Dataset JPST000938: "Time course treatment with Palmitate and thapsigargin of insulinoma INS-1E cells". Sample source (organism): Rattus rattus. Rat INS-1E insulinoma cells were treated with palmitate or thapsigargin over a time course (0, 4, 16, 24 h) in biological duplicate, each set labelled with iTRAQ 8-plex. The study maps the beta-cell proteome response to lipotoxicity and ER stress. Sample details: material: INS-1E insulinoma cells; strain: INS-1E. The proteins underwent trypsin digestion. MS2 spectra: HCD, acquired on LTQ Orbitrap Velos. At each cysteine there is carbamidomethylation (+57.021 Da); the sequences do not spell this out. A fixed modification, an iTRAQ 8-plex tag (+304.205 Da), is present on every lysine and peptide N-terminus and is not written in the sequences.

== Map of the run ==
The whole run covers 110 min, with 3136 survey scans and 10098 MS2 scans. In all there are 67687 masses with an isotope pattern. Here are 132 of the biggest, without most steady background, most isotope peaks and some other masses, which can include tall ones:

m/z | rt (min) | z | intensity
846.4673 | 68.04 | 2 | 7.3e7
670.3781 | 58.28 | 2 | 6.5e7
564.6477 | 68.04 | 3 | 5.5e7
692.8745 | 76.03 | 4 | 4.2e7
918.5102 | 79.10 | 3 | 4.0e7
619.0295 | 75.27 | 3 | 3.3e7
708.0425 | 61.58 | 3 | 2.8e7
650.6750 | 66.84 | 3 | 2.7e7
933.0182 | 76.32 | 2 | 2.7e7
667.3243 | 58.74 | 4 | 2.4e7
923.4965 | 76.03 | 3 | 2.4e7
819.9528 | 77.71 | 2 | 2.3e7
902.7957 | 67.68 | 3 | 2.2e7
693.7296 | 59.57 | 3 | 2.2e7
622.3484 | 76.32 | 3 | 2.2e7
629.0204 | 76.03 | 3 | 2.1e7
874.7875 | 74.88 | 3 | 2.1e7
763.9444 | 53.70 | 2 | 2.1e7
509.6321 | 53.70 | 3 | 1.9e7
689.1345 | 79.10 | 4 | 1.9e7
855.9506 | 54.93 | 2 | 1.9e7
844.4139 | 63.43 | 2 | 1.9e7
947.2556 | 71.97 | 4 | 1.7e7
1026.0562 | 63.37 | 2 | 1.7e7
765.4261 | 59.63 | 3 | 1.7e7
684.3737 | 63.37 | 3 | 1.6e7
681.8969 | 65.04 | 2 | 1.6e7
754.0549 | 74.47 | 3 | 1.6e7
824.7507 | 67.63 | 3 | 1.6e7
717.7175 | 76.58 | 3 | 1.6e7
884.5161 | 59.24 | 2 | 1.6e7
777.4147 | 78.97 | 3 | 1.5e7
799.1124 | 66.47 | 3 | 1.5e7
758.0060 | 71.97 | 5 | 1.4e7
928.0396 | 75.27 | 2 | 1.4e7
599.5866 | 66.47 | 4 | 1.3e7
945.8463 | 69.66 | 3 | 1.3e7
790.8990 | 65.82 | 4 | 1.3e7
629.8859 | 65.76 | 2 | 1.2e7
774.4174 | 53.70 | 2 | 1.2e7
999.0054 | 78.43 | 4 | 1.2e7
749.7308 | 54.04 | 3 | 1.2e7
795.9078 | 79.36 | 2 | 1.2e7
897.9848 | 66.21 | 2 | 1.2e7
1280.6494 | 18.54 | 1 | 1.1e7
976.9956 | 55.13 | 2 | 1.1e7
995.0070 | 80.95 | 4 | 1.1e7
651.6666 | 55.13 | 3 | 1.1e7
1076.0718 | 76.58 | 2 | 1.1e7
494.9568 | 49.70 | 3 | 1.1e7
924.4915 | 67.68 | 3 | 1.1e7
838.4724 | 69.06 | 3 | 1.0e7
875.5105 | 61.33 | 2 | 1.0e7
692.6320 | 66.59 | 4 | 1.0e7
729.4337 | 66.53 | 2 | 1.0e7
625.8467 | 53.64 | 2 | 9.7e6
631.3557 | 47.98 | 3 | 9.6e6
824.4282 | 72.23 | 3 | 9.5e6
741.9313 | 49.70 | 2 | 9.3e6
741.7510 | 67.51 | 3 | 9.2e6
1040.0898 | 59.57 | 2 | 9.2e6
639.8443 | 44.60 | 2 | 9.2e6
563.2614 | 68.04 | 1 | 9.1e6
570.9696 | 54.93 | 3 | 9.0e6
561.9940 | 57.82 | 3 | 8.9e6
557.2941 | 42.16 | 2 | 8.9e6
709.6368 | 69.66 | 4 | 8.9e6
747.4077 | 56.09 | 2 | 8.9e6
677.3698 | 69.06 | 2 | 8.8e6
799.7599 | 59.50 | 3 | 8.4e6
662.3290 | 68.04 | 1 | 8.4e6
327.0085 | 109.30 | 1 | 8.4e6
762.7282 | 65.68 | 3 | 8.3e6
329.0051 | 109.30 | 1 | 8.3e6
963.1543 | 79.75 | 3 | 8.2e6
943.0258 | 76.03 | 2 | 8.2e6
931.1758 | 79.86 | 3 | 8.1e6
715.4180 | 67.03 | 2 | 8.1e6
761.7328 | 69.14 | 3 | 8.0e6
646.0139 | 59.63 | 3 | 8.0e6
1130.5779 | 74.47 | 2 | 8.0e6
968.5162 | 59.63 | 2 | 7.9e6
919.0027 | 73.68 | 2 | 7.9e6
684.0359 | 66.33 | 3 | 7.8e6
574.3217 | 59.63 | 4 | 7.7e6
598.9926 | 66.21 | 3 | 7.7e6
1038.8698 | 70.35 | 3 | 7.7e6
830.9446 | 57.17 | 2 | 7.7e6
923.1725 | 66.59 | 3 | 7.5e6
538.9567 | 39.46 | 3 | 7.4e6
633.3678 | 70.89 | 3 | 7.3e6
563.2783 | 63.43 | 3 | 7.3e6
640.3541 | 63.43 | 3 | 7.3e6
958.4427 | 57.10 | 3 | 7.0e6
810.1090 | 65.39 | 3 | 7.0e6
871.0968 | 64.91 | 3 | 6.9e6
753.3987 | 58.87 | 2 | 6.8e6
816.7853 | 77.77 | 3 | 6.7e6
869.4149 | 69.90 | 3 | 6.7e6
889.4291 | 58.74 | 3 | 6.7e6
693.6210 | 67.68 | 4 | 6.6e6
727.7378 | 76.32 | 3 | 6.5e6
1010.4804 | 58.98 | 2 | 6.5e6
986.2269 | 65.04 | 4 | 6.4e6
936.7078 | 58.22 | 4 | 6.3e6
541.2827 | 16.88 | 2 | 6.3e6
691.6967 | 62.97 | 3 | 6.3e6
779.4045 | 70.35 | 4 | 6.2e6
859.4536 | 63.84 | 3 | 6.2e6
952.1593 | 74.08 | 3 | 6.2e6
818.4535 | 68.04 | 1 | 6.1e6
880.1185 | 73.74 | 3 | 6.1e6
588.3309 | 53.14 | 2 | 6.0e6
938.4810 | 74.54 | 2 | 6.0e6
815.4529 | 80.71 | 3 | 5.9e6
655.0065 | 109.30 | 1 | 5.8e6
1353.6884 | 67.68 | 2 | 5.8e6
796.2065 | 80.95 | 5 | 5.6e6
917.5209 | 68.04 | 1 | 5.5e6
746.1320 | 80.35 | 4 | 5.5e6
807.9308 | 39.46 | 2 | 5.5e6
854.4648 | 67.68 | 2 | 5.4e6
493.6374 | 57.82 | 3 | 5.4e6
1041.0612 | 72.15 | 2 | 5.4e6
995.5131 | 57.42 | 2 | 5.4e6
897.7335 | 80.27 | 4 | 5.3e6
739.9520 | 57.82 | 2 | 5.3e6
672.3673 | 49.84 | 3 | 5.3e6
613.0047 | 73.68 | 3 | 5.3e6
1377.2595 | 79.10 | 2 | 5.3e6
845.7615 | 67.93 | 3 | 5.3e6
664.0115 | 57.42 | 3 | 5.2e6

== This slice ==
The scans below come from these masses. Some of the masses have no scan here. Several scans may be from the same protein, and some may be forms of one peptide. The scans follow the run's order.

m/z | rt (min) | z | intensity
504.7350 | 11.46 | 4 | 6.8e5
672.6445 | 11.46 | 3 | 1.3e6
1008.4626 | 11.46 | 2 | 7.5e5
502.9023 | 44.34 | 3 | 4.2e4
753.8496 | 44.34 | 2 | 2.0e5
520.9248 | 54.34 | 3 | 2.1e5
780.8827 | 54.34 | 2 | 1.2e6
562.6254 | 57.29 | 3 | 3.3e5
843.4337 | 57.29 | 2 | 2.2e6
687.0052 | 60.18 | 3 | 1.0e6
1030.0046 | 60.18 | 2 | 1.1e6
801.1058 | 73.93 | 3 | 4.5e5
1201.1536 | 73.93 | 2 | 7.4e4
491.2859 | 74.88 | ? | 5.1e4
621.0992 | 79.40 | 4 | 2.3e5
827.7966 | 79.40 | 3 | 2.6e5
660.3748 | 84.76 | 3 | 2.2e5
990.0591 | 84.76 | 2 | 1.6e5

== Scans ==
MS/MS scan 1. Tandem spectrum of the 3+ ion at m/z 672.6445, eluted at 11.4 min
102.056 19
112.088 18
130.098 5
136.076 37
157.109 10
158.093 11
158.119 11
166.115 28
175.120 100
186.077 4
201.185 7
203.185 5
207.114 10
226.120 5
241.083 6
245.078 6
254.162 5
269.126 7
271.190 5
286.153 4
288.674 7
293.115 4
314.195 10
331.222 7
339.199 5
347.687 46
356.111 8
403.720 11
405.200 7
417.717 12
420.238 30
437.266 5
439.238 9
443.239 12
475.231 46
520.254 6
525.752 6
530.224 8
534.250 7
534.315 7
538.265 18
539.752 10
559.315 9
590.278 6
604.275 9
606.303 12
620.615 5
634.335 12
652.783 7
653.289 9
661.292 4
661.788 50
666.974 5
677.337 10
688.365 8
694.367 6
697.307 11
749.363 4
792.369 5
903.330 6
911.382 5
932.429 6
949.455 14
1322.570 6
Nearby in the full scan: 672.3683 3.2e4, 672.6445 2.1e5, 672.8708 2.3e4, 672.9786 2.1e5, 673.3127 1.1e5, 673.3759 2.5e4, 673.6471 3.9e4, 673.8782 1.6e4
Peak identities: 175.12 [y1]; 331.22 [y2]; 166.12 [y2^2]; 694.37 [y5]; 347.69 [y5^2]; 405.20 [y6^2]; 534.25 [y8^2]; 420.24 [b1]; 288.67 [b2^2]; 417.72 [b4^2]; 949.46 [b5]; 475.23 [b5^2]; 539.75 [b6^2]; 604.28 [b7^2]; 1322.57 [b8]; 661.79 [b8^2]; 697.31 [b9^2]; 157.11 [y1-H2O]; 158.09 [y1-NH3]; 314.20 [y2-NH3]; 443.24 [y3-NH3]; 606.30 [y4-NH3]; 677.34 [y5-NH3]; 792.37 [y6-NH3]; 559.32 [b2-NH3]; 688.37 [b3-NH3]; 932.43 [b5-NH3]; 652.78 [b8-H2O^2]; 666.97 [prec-NH3^3]; 245.08 [internal ED]; 286.15 [internal RE]; 293.12 [internal YE]; 520.25 [internal AYER]; 530.22 [internal REED]; 102.06 [imm. E]; 112.09 [imm. R-NH3]; 136.08 [imm. Y]; 653.29 [b8-H2O^2 iso1]
Peptide call: DREEDEEDAYERR
Match confidence: high, 99%
Source protein: RNA-binding protein 25 (Rbm25, A0A8I6GMR5, Rattus norvegicus)

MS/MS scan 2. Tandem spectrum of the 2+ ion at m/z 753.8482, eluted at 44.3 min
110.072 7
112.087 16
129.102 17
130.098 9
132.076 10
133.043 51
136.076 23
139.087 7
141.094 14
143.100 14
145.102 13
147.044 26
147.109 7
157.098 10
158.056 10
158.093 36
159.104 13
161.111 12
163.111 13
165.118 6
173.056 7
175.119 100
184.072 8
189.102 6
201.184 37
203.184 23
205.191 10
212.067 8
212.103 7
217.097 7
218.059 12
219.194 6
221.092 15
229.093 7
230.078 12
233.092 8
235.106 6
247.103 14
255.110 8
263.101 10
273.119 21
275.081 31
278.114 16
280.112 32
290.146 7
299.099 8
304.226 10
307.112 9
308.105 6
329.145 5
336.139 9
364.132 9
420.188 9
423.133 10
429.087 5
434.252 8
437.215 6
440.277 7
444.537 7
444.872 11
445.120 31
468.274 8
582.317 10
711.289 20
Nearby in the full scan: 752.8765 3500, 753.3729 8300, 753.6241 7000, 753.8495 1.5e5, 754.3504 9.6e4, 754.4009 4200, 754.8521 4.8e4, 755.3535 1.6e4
Peak identities: 175.12 [y1]; 290.15 [y2]; 437.22 [y3]; 711.29 [y6]; 468.27 [b1]; 582.32 [b3]; 158.09 [y1-NH3]; 273.12 [y2-NH3]; 420.19 [y3-NH3]; 440.28 [a1]; 230.08 [internal DGG]; 275.08 [internal GGC]; 329.15 [internal GGVD]; 423.13 [internal CFD]; 112.09 [imm. R-NH3]; 133.04 [imm. C(cam)]; 136.08 [imm. Y]
Peptide call: YGGVDGGCFDR
Match confidence: high, 99%
Source protein: DDB1 and CUL4 associated factor 1 (Dcaf1, A0ABK0L5X1, Rattus norvegicus)

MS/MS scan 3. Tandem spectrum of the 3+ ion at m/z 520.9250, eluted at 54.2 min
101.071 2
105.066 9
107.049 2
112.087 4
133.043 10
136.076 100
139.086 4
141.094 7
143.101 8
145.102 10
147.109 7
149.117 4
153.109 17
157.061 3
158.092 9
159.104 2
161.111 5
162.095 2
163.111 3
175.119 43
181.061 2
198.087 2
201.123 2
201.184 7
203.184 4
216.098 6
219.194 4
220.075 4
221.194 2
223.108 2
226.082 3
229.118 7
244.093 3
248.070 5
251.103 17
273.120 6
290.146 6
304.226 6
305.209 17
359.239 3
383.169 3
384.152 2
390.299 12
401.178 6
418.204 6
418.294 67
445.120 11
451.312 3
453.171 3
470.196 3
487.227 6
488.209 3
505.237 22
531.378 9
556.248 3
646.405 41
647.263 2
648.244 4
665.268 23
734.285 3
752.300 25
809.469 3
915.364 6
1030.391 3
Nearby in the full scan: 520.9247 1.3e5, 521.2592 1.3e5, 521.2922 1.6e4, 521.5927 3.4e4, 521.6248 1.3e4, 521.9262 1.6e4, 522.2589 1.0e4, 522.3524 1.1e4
Peak identities: 175.12 [y1]; 290.15 [y2]; 418.20 [y3]; 505.24 [y4]; 665.27 [y5]; 752.30 [y6]; 915.36 [y7]; 1030.39 [y8]; 418.29 [b1]; 531.38 [b2]; 646.41 [b3]; 809.47 [b4]; 158.09 [y1-NH3]; 273.12 [y2-NH3]; 401.18 [y3-NH3]; 487.23 [y4-H2O]; 488.21 [y4-NH3]; 647.26 [y5-H2O]; 648.24 [y5-NH3]; 734.29 [y6-H2O]; 390.30 [a1]; 198.09 [internal SQ-H2O]; 201.12 [internal LD-CO]; 216.10 [internal SQ]; 220.08 [internal SC-CO]; 223.11 [internal YS-CO]; 229.12 [internal LD]; 244.09 [internal QD]; 248.07 [internal SC]; 251.10 [internal YS]; 101.07 [imm. Q]; 112.09 [imm. R-NH3]; 133.04 [imm. C(cam)]; 136.08 [imm. Y]; 305.21 [cleaved tag]
Peptide call: ILDYSCSQDR
Match confidence: high, 99%
Source protein: ubiquitinyl hydrolase 1 (Usp9x, A0A0G2K2C7, Rattus norvegicus)

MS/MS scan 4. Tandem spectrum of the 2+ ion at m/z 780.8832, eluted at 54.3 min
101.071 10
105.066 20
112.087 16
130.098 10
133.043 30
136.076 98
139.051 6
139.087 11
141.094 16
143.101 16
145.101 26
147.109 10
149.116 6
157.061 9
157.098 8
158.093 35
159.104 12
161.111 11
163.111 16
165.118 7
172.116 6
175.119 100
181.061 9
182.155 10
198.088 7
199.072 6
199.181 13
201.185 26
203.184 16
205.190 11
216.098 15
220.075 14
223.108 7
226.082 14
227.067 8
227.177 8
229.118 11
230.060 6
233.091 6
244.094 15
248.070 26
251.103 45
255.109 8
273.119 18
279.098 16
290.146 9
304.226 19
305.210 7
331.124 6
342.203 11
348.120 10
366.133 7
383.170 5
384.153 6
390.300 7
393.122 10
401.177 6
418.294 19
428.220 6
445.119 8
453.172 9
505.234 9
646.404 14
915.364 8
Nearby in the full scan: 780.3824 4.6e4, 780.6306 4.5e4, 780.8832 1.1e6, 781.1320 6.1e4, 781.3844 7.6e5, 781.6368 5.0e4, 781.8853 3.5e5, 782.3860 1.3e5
Same neutral mass as scan 3, in a different charge state and at about the same time. Recurring here: scan 3's b1, b3, y1, y2, y4 and y7.
Peak identities: 175.12 [y1]; 290.15 [y2]; 505.23 [y4]; 915.36 [y7]; 418.29 [b1]; 646.40 [b3]; 158.09 [y1-NH3]; 273.12 [y2-NH3]; 401.18 [y3-NH3]; 390.30 [a1]; 331.12 [internal SQD]; 348.12 [internal DYS-H2O]; 366.13 [internal DYS]; 101.07 [imm. Q]; 112.09 [imm. R-NH3]; 133.04 [imm. C(cam)]; 136.08 [imm. Y]; 305.21 [cleaved tag]
Peptide call: ILDYSCSQDR
Match confidence: high, 99%
Source protein: ubiquitinyl hydrolase 1 (Usp9x, A0A0G2K2C7, Rattus norvegicus)

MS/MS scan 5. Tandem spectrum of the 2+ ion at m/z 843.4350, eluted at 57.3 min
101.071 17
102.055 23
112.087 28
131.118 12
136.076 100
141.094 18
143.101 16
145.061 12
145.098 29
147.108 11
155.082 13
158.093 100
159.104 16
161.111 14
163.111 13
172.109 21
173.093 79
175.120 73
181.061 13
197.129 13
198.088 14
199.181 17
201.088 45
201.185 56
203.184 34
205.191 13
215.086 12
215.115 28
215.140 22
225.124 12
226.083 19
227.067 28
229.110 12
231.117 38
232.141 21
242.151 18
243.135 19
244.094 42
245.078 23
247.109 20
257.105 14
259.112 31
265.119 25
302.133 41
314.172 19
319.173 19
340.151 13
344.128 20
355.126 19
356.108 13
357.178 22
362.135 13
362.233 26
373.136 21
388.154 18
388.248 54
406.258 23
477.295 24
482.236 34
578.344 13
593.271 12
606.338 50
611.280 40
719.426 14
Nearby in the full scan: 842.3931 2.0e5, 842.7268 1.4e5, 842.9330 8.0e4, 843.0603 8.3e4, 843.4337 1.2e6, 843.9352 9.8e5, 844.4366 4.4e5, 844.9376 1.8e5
Peak identities: 175.12 [y1]; 232.14 [y2]; 319.17 [y3]; 482.24 [y4]; 611.28 [y5]; 406.26 [b1]; 477.30 [b2]; 606.34 [b3]; 719.43 [b4]; 158.09 [y1-NH3]; 215.12 [y2-NH3]; 593.27 [y5-H2O]; 578.34 [a3]; 314.17 [internal AEL]; 355.13 [internal QDE-H2O]; 357.18 [internal LQD]; 373.14 [internal QDE]; 101.07 [imm. Q]; 102.06 [imm. E]; 112.09 [imm. R-NH3]; 136.08 [imm. Y]
Peptide call: TAELLQDEYSGR
Match confidence: high, 99%
Source protein: Misato mitochondrial distribution and morphology regulator 1 (Msto1, A0A8I6AIT8, Rattus norvegicus)

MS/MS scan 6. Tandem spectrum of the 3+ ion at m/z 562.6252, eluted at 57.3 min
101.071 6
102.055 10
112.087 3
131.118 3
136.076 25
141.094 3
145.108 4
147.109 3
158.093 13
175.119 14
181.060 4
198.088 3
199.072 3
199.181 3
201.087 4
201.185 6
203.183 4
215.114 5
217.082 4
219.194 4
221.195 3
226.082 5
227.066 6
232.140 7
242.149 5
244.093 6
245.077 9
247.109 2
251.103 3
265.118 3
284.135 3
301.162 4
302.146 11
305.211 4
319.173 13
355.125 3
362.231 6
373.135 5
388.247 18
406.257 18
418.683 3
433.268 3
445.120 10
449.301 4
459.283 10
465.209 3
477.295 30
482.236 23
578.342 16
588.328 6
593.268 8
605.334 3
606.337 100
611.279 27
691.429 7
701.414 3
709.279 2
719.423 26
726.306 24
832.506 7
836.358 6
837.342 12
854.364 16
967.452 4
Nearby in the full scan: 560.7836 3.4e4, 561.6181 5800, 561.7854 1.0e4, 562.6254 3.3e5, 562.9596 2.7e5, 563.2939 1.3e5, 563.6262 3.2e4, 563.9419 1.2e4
The same neutral mass as scan 5, in a different charge state and at about the same time. Shared peaks include that scan's b2, b3, b4, y1, y2, y3, y4 and y5.
Peak identities: 175.12 [y1]; 232.14 [y2]; 319.17 [y3]; 482.24 [y4]; 611.28 [y5]; 726.31 [y6]; 854.36 [y7]; 967.45 [y8]; 406.26 [b1]; 477.30 [b2]; 606.34 [b3]; 719.42 [b4]; 832.51 [b5]; 158.09 [y1-NH3]; 215.11 [y2-NH3]; 301.16 [y3-H2O]; 302.15 [y3-NH3]; 465.21 [y4-NH3]; 593.27 [y5-H2O]; 709.28 [y6-NH3]; 836.36 [y7-H2O]; 837.34 [y7-NH3]; 418.68 [y7-H2O^2]; 459.28 [b2-H2O]; 588.33 [b3-H2O]; 701.41 [b4-H2O]; 449.30 [a2]; 578.34 [a3]; 691.43 [a4]; 201.09 [internal AE]; 217.08 [internal DE-CO]; 227.07 [internal DE-H2O]; 242.15 [internal LQ]; 244.09 [internal QD]; 245.08 [internal DE]; 251.10 [internal YS]; 355.13 [internal QDE-H2O]; 373.14 [internal QDE]; 101.07 [imm. Q]; 102.06 [imm. E]; 112.09 [imm. R-NH3]; 136.08 [imm. Y]; 305.21 [cleaved tag]
Peptide call: TAELLQDEYSGR
Match confidence: high, 99%
Source protein: Misato mitochondrial distribution and morphology regulator 1 (Msto1, A0A8I6AIT8, Rattus norvegicus)

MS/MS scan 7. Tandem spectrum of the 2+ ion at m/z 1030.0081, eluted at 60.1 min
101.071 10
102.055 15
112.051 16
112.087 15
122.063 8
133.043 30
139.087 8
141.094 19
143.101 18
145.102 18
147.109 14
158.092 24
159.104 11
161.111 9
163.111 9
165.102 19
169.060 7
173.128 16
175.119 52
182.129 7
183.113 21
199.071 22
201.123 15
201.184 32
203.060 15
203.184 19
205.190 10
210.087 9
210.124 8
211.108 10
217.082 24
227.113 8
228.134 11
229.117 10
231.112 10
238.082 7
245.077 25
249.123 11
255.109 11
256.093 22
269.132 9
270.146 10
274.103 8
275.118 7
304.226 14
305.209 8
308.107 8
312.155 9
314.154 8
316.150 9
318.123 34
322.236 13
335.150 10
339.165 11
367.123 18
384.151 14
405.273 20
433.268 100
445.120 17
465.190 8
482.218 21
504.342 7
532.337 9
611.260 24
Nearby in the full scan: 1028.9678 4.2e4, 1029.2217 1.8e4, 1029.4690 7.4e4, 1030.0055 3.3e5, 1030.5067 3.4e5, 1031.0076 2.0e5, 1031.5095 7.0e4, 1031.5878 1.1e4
Peak identities: 175.12 [y1]; 335.15 [y2]; 482.22 [y3]; 611.26 [y4]; 433.27 [b1]; 532.34 [b2]; 158.09 [y1-NH3]; 318.12 [y2-NH3]; 465.19 [y3-NH3]; 405.27 [a1]; 504.34 [a2]; 256.09 [internal GSE-H2O]; 274.10 [internal GSE]; 316.15 [internal SID]; 101.07 [imm. Q]; 102.06 [imm. E]; 112.09 [imm. R-NH3]; 133.04 [imm. C(cam)]; 305.21 [cleaved tag]
Peptide call: QVQGSEISSIDEFCR
Match confidence: fairly high, 90%
Source protein: Vacuolar protein sorting-associated protein 28 homolog (Vps28, B5DEN9, Rattus norvegicus)

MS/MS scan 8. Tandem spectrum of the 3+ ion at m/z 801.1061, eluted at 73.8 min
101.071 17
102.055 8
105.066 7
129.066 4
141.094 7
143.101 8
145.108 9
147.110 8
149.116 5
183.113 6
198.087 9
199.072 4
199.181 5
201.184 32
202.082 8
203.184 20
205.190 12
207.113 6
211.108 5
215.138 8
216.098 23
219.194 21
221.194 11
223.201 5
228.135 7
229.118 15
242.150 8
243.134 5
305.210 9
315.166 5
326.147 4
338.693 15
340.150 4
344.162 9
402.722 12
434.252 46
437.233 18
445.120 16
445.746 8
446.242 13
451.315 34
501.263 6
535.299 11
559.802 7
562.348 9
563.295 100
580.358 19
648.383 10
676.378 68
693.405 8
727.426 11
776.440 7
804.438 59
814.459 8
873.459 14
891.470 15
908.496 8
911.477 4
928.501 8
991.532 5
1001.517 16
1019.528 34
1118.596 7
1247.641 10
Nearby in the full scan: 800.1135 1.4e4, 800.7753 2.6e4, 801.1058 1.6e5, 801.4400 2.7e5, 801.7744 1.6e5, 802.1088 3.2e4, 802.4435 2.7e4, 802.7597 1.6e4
Peak identities: 451.32 [y1]; 580.36 [y2]; 727.43 [y3]; 814.46 [y4]; 928.50 [y5]; 434.25 [b1]; 563.30 [b2]; 676.38 [b3]; 804.44 [b4]; 891.47 [b5]; 1019.53 [b6]; 1118.60 [b7]; 1247.64 [b8]; 562.35 [y2-H2O]; 911.48 [y5-NH3]; 873.46 [b5-H2O]; 1001.52 [b6-H2O]; 535.30 [a2]; 648.38 [a3]; 776.44 [a4]; 991.53 [a6]; 198.09 [internal QS-H2O]; 202.08 [internal NS]; 211.11 [internal VE-H2O]; 215.14 [internal EL-CO]; 216.10 [internal QS]; 228.14 [internal QV]; 229.12 [internal VE]; 242.15 [internal LQ]; 243.13 [internal EL]; 315.17 [internal SQV]; 101.07 [imm. Q]; 102.06 [imm. E]; 305.21 [cleaved tag]
Peptide call: EELQSQVELLNSFEK
Match confidence: high, 99%
Source protein: Tripeptidyl-peptidase 2 (Tpp2, Q64560, Rattus norvegicus)

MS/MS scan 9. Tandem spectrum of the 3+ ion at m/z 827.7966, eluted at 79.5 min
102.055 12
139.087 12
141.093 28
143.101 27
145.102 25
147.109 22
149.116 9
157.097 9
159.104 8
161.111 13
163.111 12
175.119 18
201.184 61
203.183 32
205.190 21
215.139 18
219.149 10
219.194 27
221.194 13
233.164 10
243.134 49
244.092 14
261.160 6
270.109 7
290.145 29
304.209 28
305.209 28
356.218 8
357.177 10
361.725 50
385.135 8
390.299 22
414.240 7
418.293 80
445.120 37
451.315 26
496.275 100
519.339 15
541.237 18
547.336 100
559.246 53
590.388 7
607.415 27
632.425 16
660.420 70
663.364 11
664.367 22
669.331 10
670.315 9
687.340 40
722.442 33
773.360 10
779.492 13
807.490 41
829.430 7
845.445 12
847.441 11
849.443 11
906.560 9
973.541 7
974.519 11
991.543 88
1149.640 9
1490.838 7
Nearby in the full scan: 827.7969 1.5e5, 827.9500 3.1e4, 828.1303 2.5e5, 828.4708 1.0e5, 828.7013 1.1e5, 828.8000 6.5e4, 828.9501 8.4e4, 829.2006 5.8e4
Peak identities: 451.32 [y1]; 607.42 [y2]; 304.21 [y2^2]; 722.44 [y3]; 361.73 [y3^2]; 991.54 [y6]; 496.28 [y6^2]; 418.29 [b1]; 547.34 [b2]; 660.42 [b3]; 807.49 [b4]; 906.56 [b5]; 1149.64 [b8]; 1490.84 [b11]; 590.39 [y2-NH3]; 973.54 [y6-H2O]; 974.52 [y6-NH3]; 829.43 [y13-NH3^2]; 390.30 [a1]; 519.34 [a2]; 632.43 [a3]; 779.49 [a4]; 157.10 [internal VG]; 215.14 [internal EL-CO]; 233.16 [internal LF-CO]; 243.13 [internal EL]; 244.09 [internal GGE]; 261.16 [internal LF]; 270.11 [internal DPG]; 356.22 [internal ELI]; 357.18 [internal GGEL]; 385.14 [internal DPGD]; 541.24 [internal PGDDR]; 102.06 [imm. E]; 305.21 [cleaved tag]
Peptide call: IELFVGGELIDPGDDRK
Match confidence: high, 99%
Source protein: ubiquitinyl hydrolase 1 (Usp9x, A0A0G2K2C7, Rattus norvegicus)

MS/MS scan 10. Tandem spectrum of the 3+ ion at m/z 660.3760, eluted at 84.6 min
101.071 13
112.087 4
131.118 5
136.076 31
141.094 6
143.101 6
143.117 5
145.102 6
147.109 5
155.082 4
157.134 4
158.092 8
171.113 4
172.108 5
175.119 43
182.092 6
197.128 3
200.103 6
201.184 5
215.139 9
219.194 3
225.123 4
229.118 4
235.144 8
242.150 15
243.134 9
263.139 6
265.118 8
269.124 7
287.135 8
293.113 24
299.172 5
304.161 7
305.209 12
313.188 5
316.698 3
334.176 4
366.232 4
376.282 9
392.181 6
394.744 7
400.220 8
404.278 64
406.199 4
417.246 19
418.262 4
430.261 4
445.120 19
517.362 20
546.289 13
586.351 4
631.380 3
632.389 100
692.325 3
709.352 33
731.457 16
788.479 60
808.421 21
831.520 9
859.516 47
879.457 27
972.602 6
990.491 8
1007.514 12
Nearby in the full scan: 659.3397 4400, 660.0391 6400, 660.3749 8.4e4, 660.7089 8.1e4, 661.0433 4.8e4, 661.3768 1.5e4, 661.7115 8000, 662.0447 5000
Peak identities: 175.12 [y1]; 304.16 [y2]; 417.25 [y3]; 546.29 [y4]; 709.35 [y5]; 808.42 [y6]; 879.46 [y7]; 1007.51 [y8]; 404.28 [b1]; 517.36 [b2]; 632.39 [b3]; 731.46 [b4]; 788.48 [b5]; 859.52 [b6]; 972.60 [b7]; 158.09 [y1-NH3]; 287.14 [y2-NH3]; 400.22 [y3-NH3]; 692.33 [y5-NH3]; 990.49 [y8-NH3]; 376.28 [a1]; 831.52 [a6]; 143.12 [internal AV-CO]; 171.11 [internal AV]; 172.11 [internal QA-CO]; 200.10 [internal QA]; 215.14 [internal EL-CO]; 225.12 [internal EL-H2O]; 229.12 [internal LD]; 235.14 [internal VY-CO]; 242.15 [internal LQ]; 243.13 [internal EL]; 263.14 [internal VY]; 265.12 [internal YE-CO]; 293.11 [internal YE]; 299.17 [internal QAV]; 313.19 [internal ALQ]; 334.18 [internal AVY]; 392.18 [internal VYE]; 406.20 [internal YEL]; 101.07 [imm. Q]; 112.09 [imm. R-NH3]; 136.08 [imm. Y]; 305.21 [cleaved tag]
Peptide call: VLDVGALQAVYELER
Match confidence: high, 99%
Source protein: DNA-directed RNA polymerase I subunit RPA1 (Polr1a, O54889, Rattus norvegicus)

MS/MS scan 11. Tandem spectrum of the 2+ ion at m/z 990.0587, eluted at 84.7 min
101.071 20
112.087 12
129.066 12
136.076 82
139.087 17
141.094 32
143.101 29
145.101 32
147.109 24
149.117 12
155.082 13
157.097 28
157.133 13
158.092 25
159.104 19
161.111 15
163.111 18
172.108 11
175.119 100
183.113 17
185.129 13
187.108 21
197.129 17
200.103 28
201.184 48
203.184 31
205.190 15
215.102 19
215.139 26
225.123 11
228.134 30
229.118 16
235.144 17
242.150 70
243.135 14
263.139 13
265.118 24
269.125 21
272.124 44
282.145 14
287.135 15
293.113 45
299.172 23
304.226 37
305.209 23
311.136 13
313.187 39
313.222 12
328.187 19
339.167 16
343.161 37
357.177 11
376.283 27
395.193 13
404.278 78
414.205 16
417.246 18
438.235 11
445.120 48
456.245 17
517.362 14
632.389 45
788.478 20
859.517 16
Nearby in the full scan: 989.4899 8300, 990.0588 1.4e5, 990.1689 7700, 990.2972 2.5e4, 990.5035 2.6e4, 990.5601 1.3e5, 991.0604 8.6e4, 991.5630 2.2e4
Same neutral mass as scan 10, at another charge and at about the same time. Recurring here: scan 10's b1, b2, b3, b5, b6, y1 and y3.
Peak identities: 175.12 [y1]; 417.25 [y3]; 404.28 [b1]; 517.36 [b2]; 632.39 [b3]; 788.48 [b5]; 859.52 [b6]; 158.09 [y1-NH3]; 287.14 [y2-NH3]; 376.28 [a1]; 228.13 [internal VGA]; 242.15 [internal GAL]; 272.12 [internal DVG]; 299.17 [internal QAV]; 313.19 [internal ALQ]; 328.19 [internal LDV]; 343.16 [internal DVGA]; 101.07 [imm. Q]; 112.09 [imm. R-NH3]; 136.08 [imm. Y]; 305.21 [cleaved tag]
Peptide call: VLDVGALQAVYELER
Match confidence: high, 99%
Source protein: DNA-directed RNA polymerase I subunit RPA1 (Polr1a, O54889, Rattus norvegicus)

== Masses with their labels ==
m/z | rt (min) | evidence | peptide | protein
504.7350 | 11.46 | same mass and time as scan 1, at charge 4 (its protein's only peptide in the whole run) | DREEDEEDAYERR | Rbm25 (rests on one peptide)
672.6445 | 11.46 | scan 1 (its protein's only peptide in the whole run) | DREEDEEDAYERR | Rbm25 (rests on one peptide)
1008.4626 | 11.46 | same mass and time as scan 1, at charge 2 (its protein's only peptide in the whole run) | DREEDEEDAYERR | Rbm25 (rests on one peptide)
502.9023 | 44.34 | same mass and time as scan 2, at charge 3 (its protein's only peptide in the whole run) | YGGVDGGCFDR | Dcaf1 (rests on one peptide)
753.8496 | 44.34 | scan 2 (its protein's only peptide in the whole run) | YGGVDGGCFDR | Dcaf1 (rests on one peptide)
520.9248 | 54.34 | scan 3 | ILDYSCSQDR | Usp9x
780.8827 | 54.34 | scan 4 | ILDYSCSQDR | Usp9x
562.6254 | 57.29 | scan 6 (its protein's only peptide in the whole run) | TAELLQDEYSGR | Msto1 (rests on one peptide)
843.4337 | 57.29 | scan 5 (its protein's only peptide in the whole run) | TAELLQDEYSGR | Msto1 (rests on one peptide)
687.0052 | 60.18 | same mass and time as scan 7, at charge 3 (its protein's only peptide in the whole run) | QVQGSEISSIDEFCR | Vps28 (rests on one peptide)
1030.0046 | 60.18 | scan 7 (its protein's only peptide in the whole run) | QVQGSEISSIDEFCR | Vps28 (rests on one peptide)
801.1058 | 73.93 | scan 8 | EELQSQVELLNSFEK | Tpp2
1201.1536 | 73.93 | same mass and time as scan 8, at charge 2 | EELQSQVELLNSFEK | Tpp2
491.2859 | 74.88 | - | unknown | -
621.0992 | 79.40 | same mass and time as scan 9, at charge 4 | IELFVGGELIDPGDDRK | Usp9x
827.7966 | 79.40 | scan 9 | IELFVGGELIDPGDDRK | Usp9x
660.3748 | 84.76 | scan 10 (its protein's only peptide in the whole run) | VLDVGALQAVYELER | Polr1a (rests on one peptide)
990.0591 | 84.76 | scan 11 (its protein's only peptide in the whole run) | VLDVGALQAVYELER | Polr1a (rests on one peptide)

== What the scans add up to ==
- Scans 3, 4 and 9: 2 peptides of ubiquitinyl hydrolase 1 (Usp9x, A0A0G2K2C7, Rattus norvegicus). These scans cover residues 535-544 and 937-953 of its 2559 residues.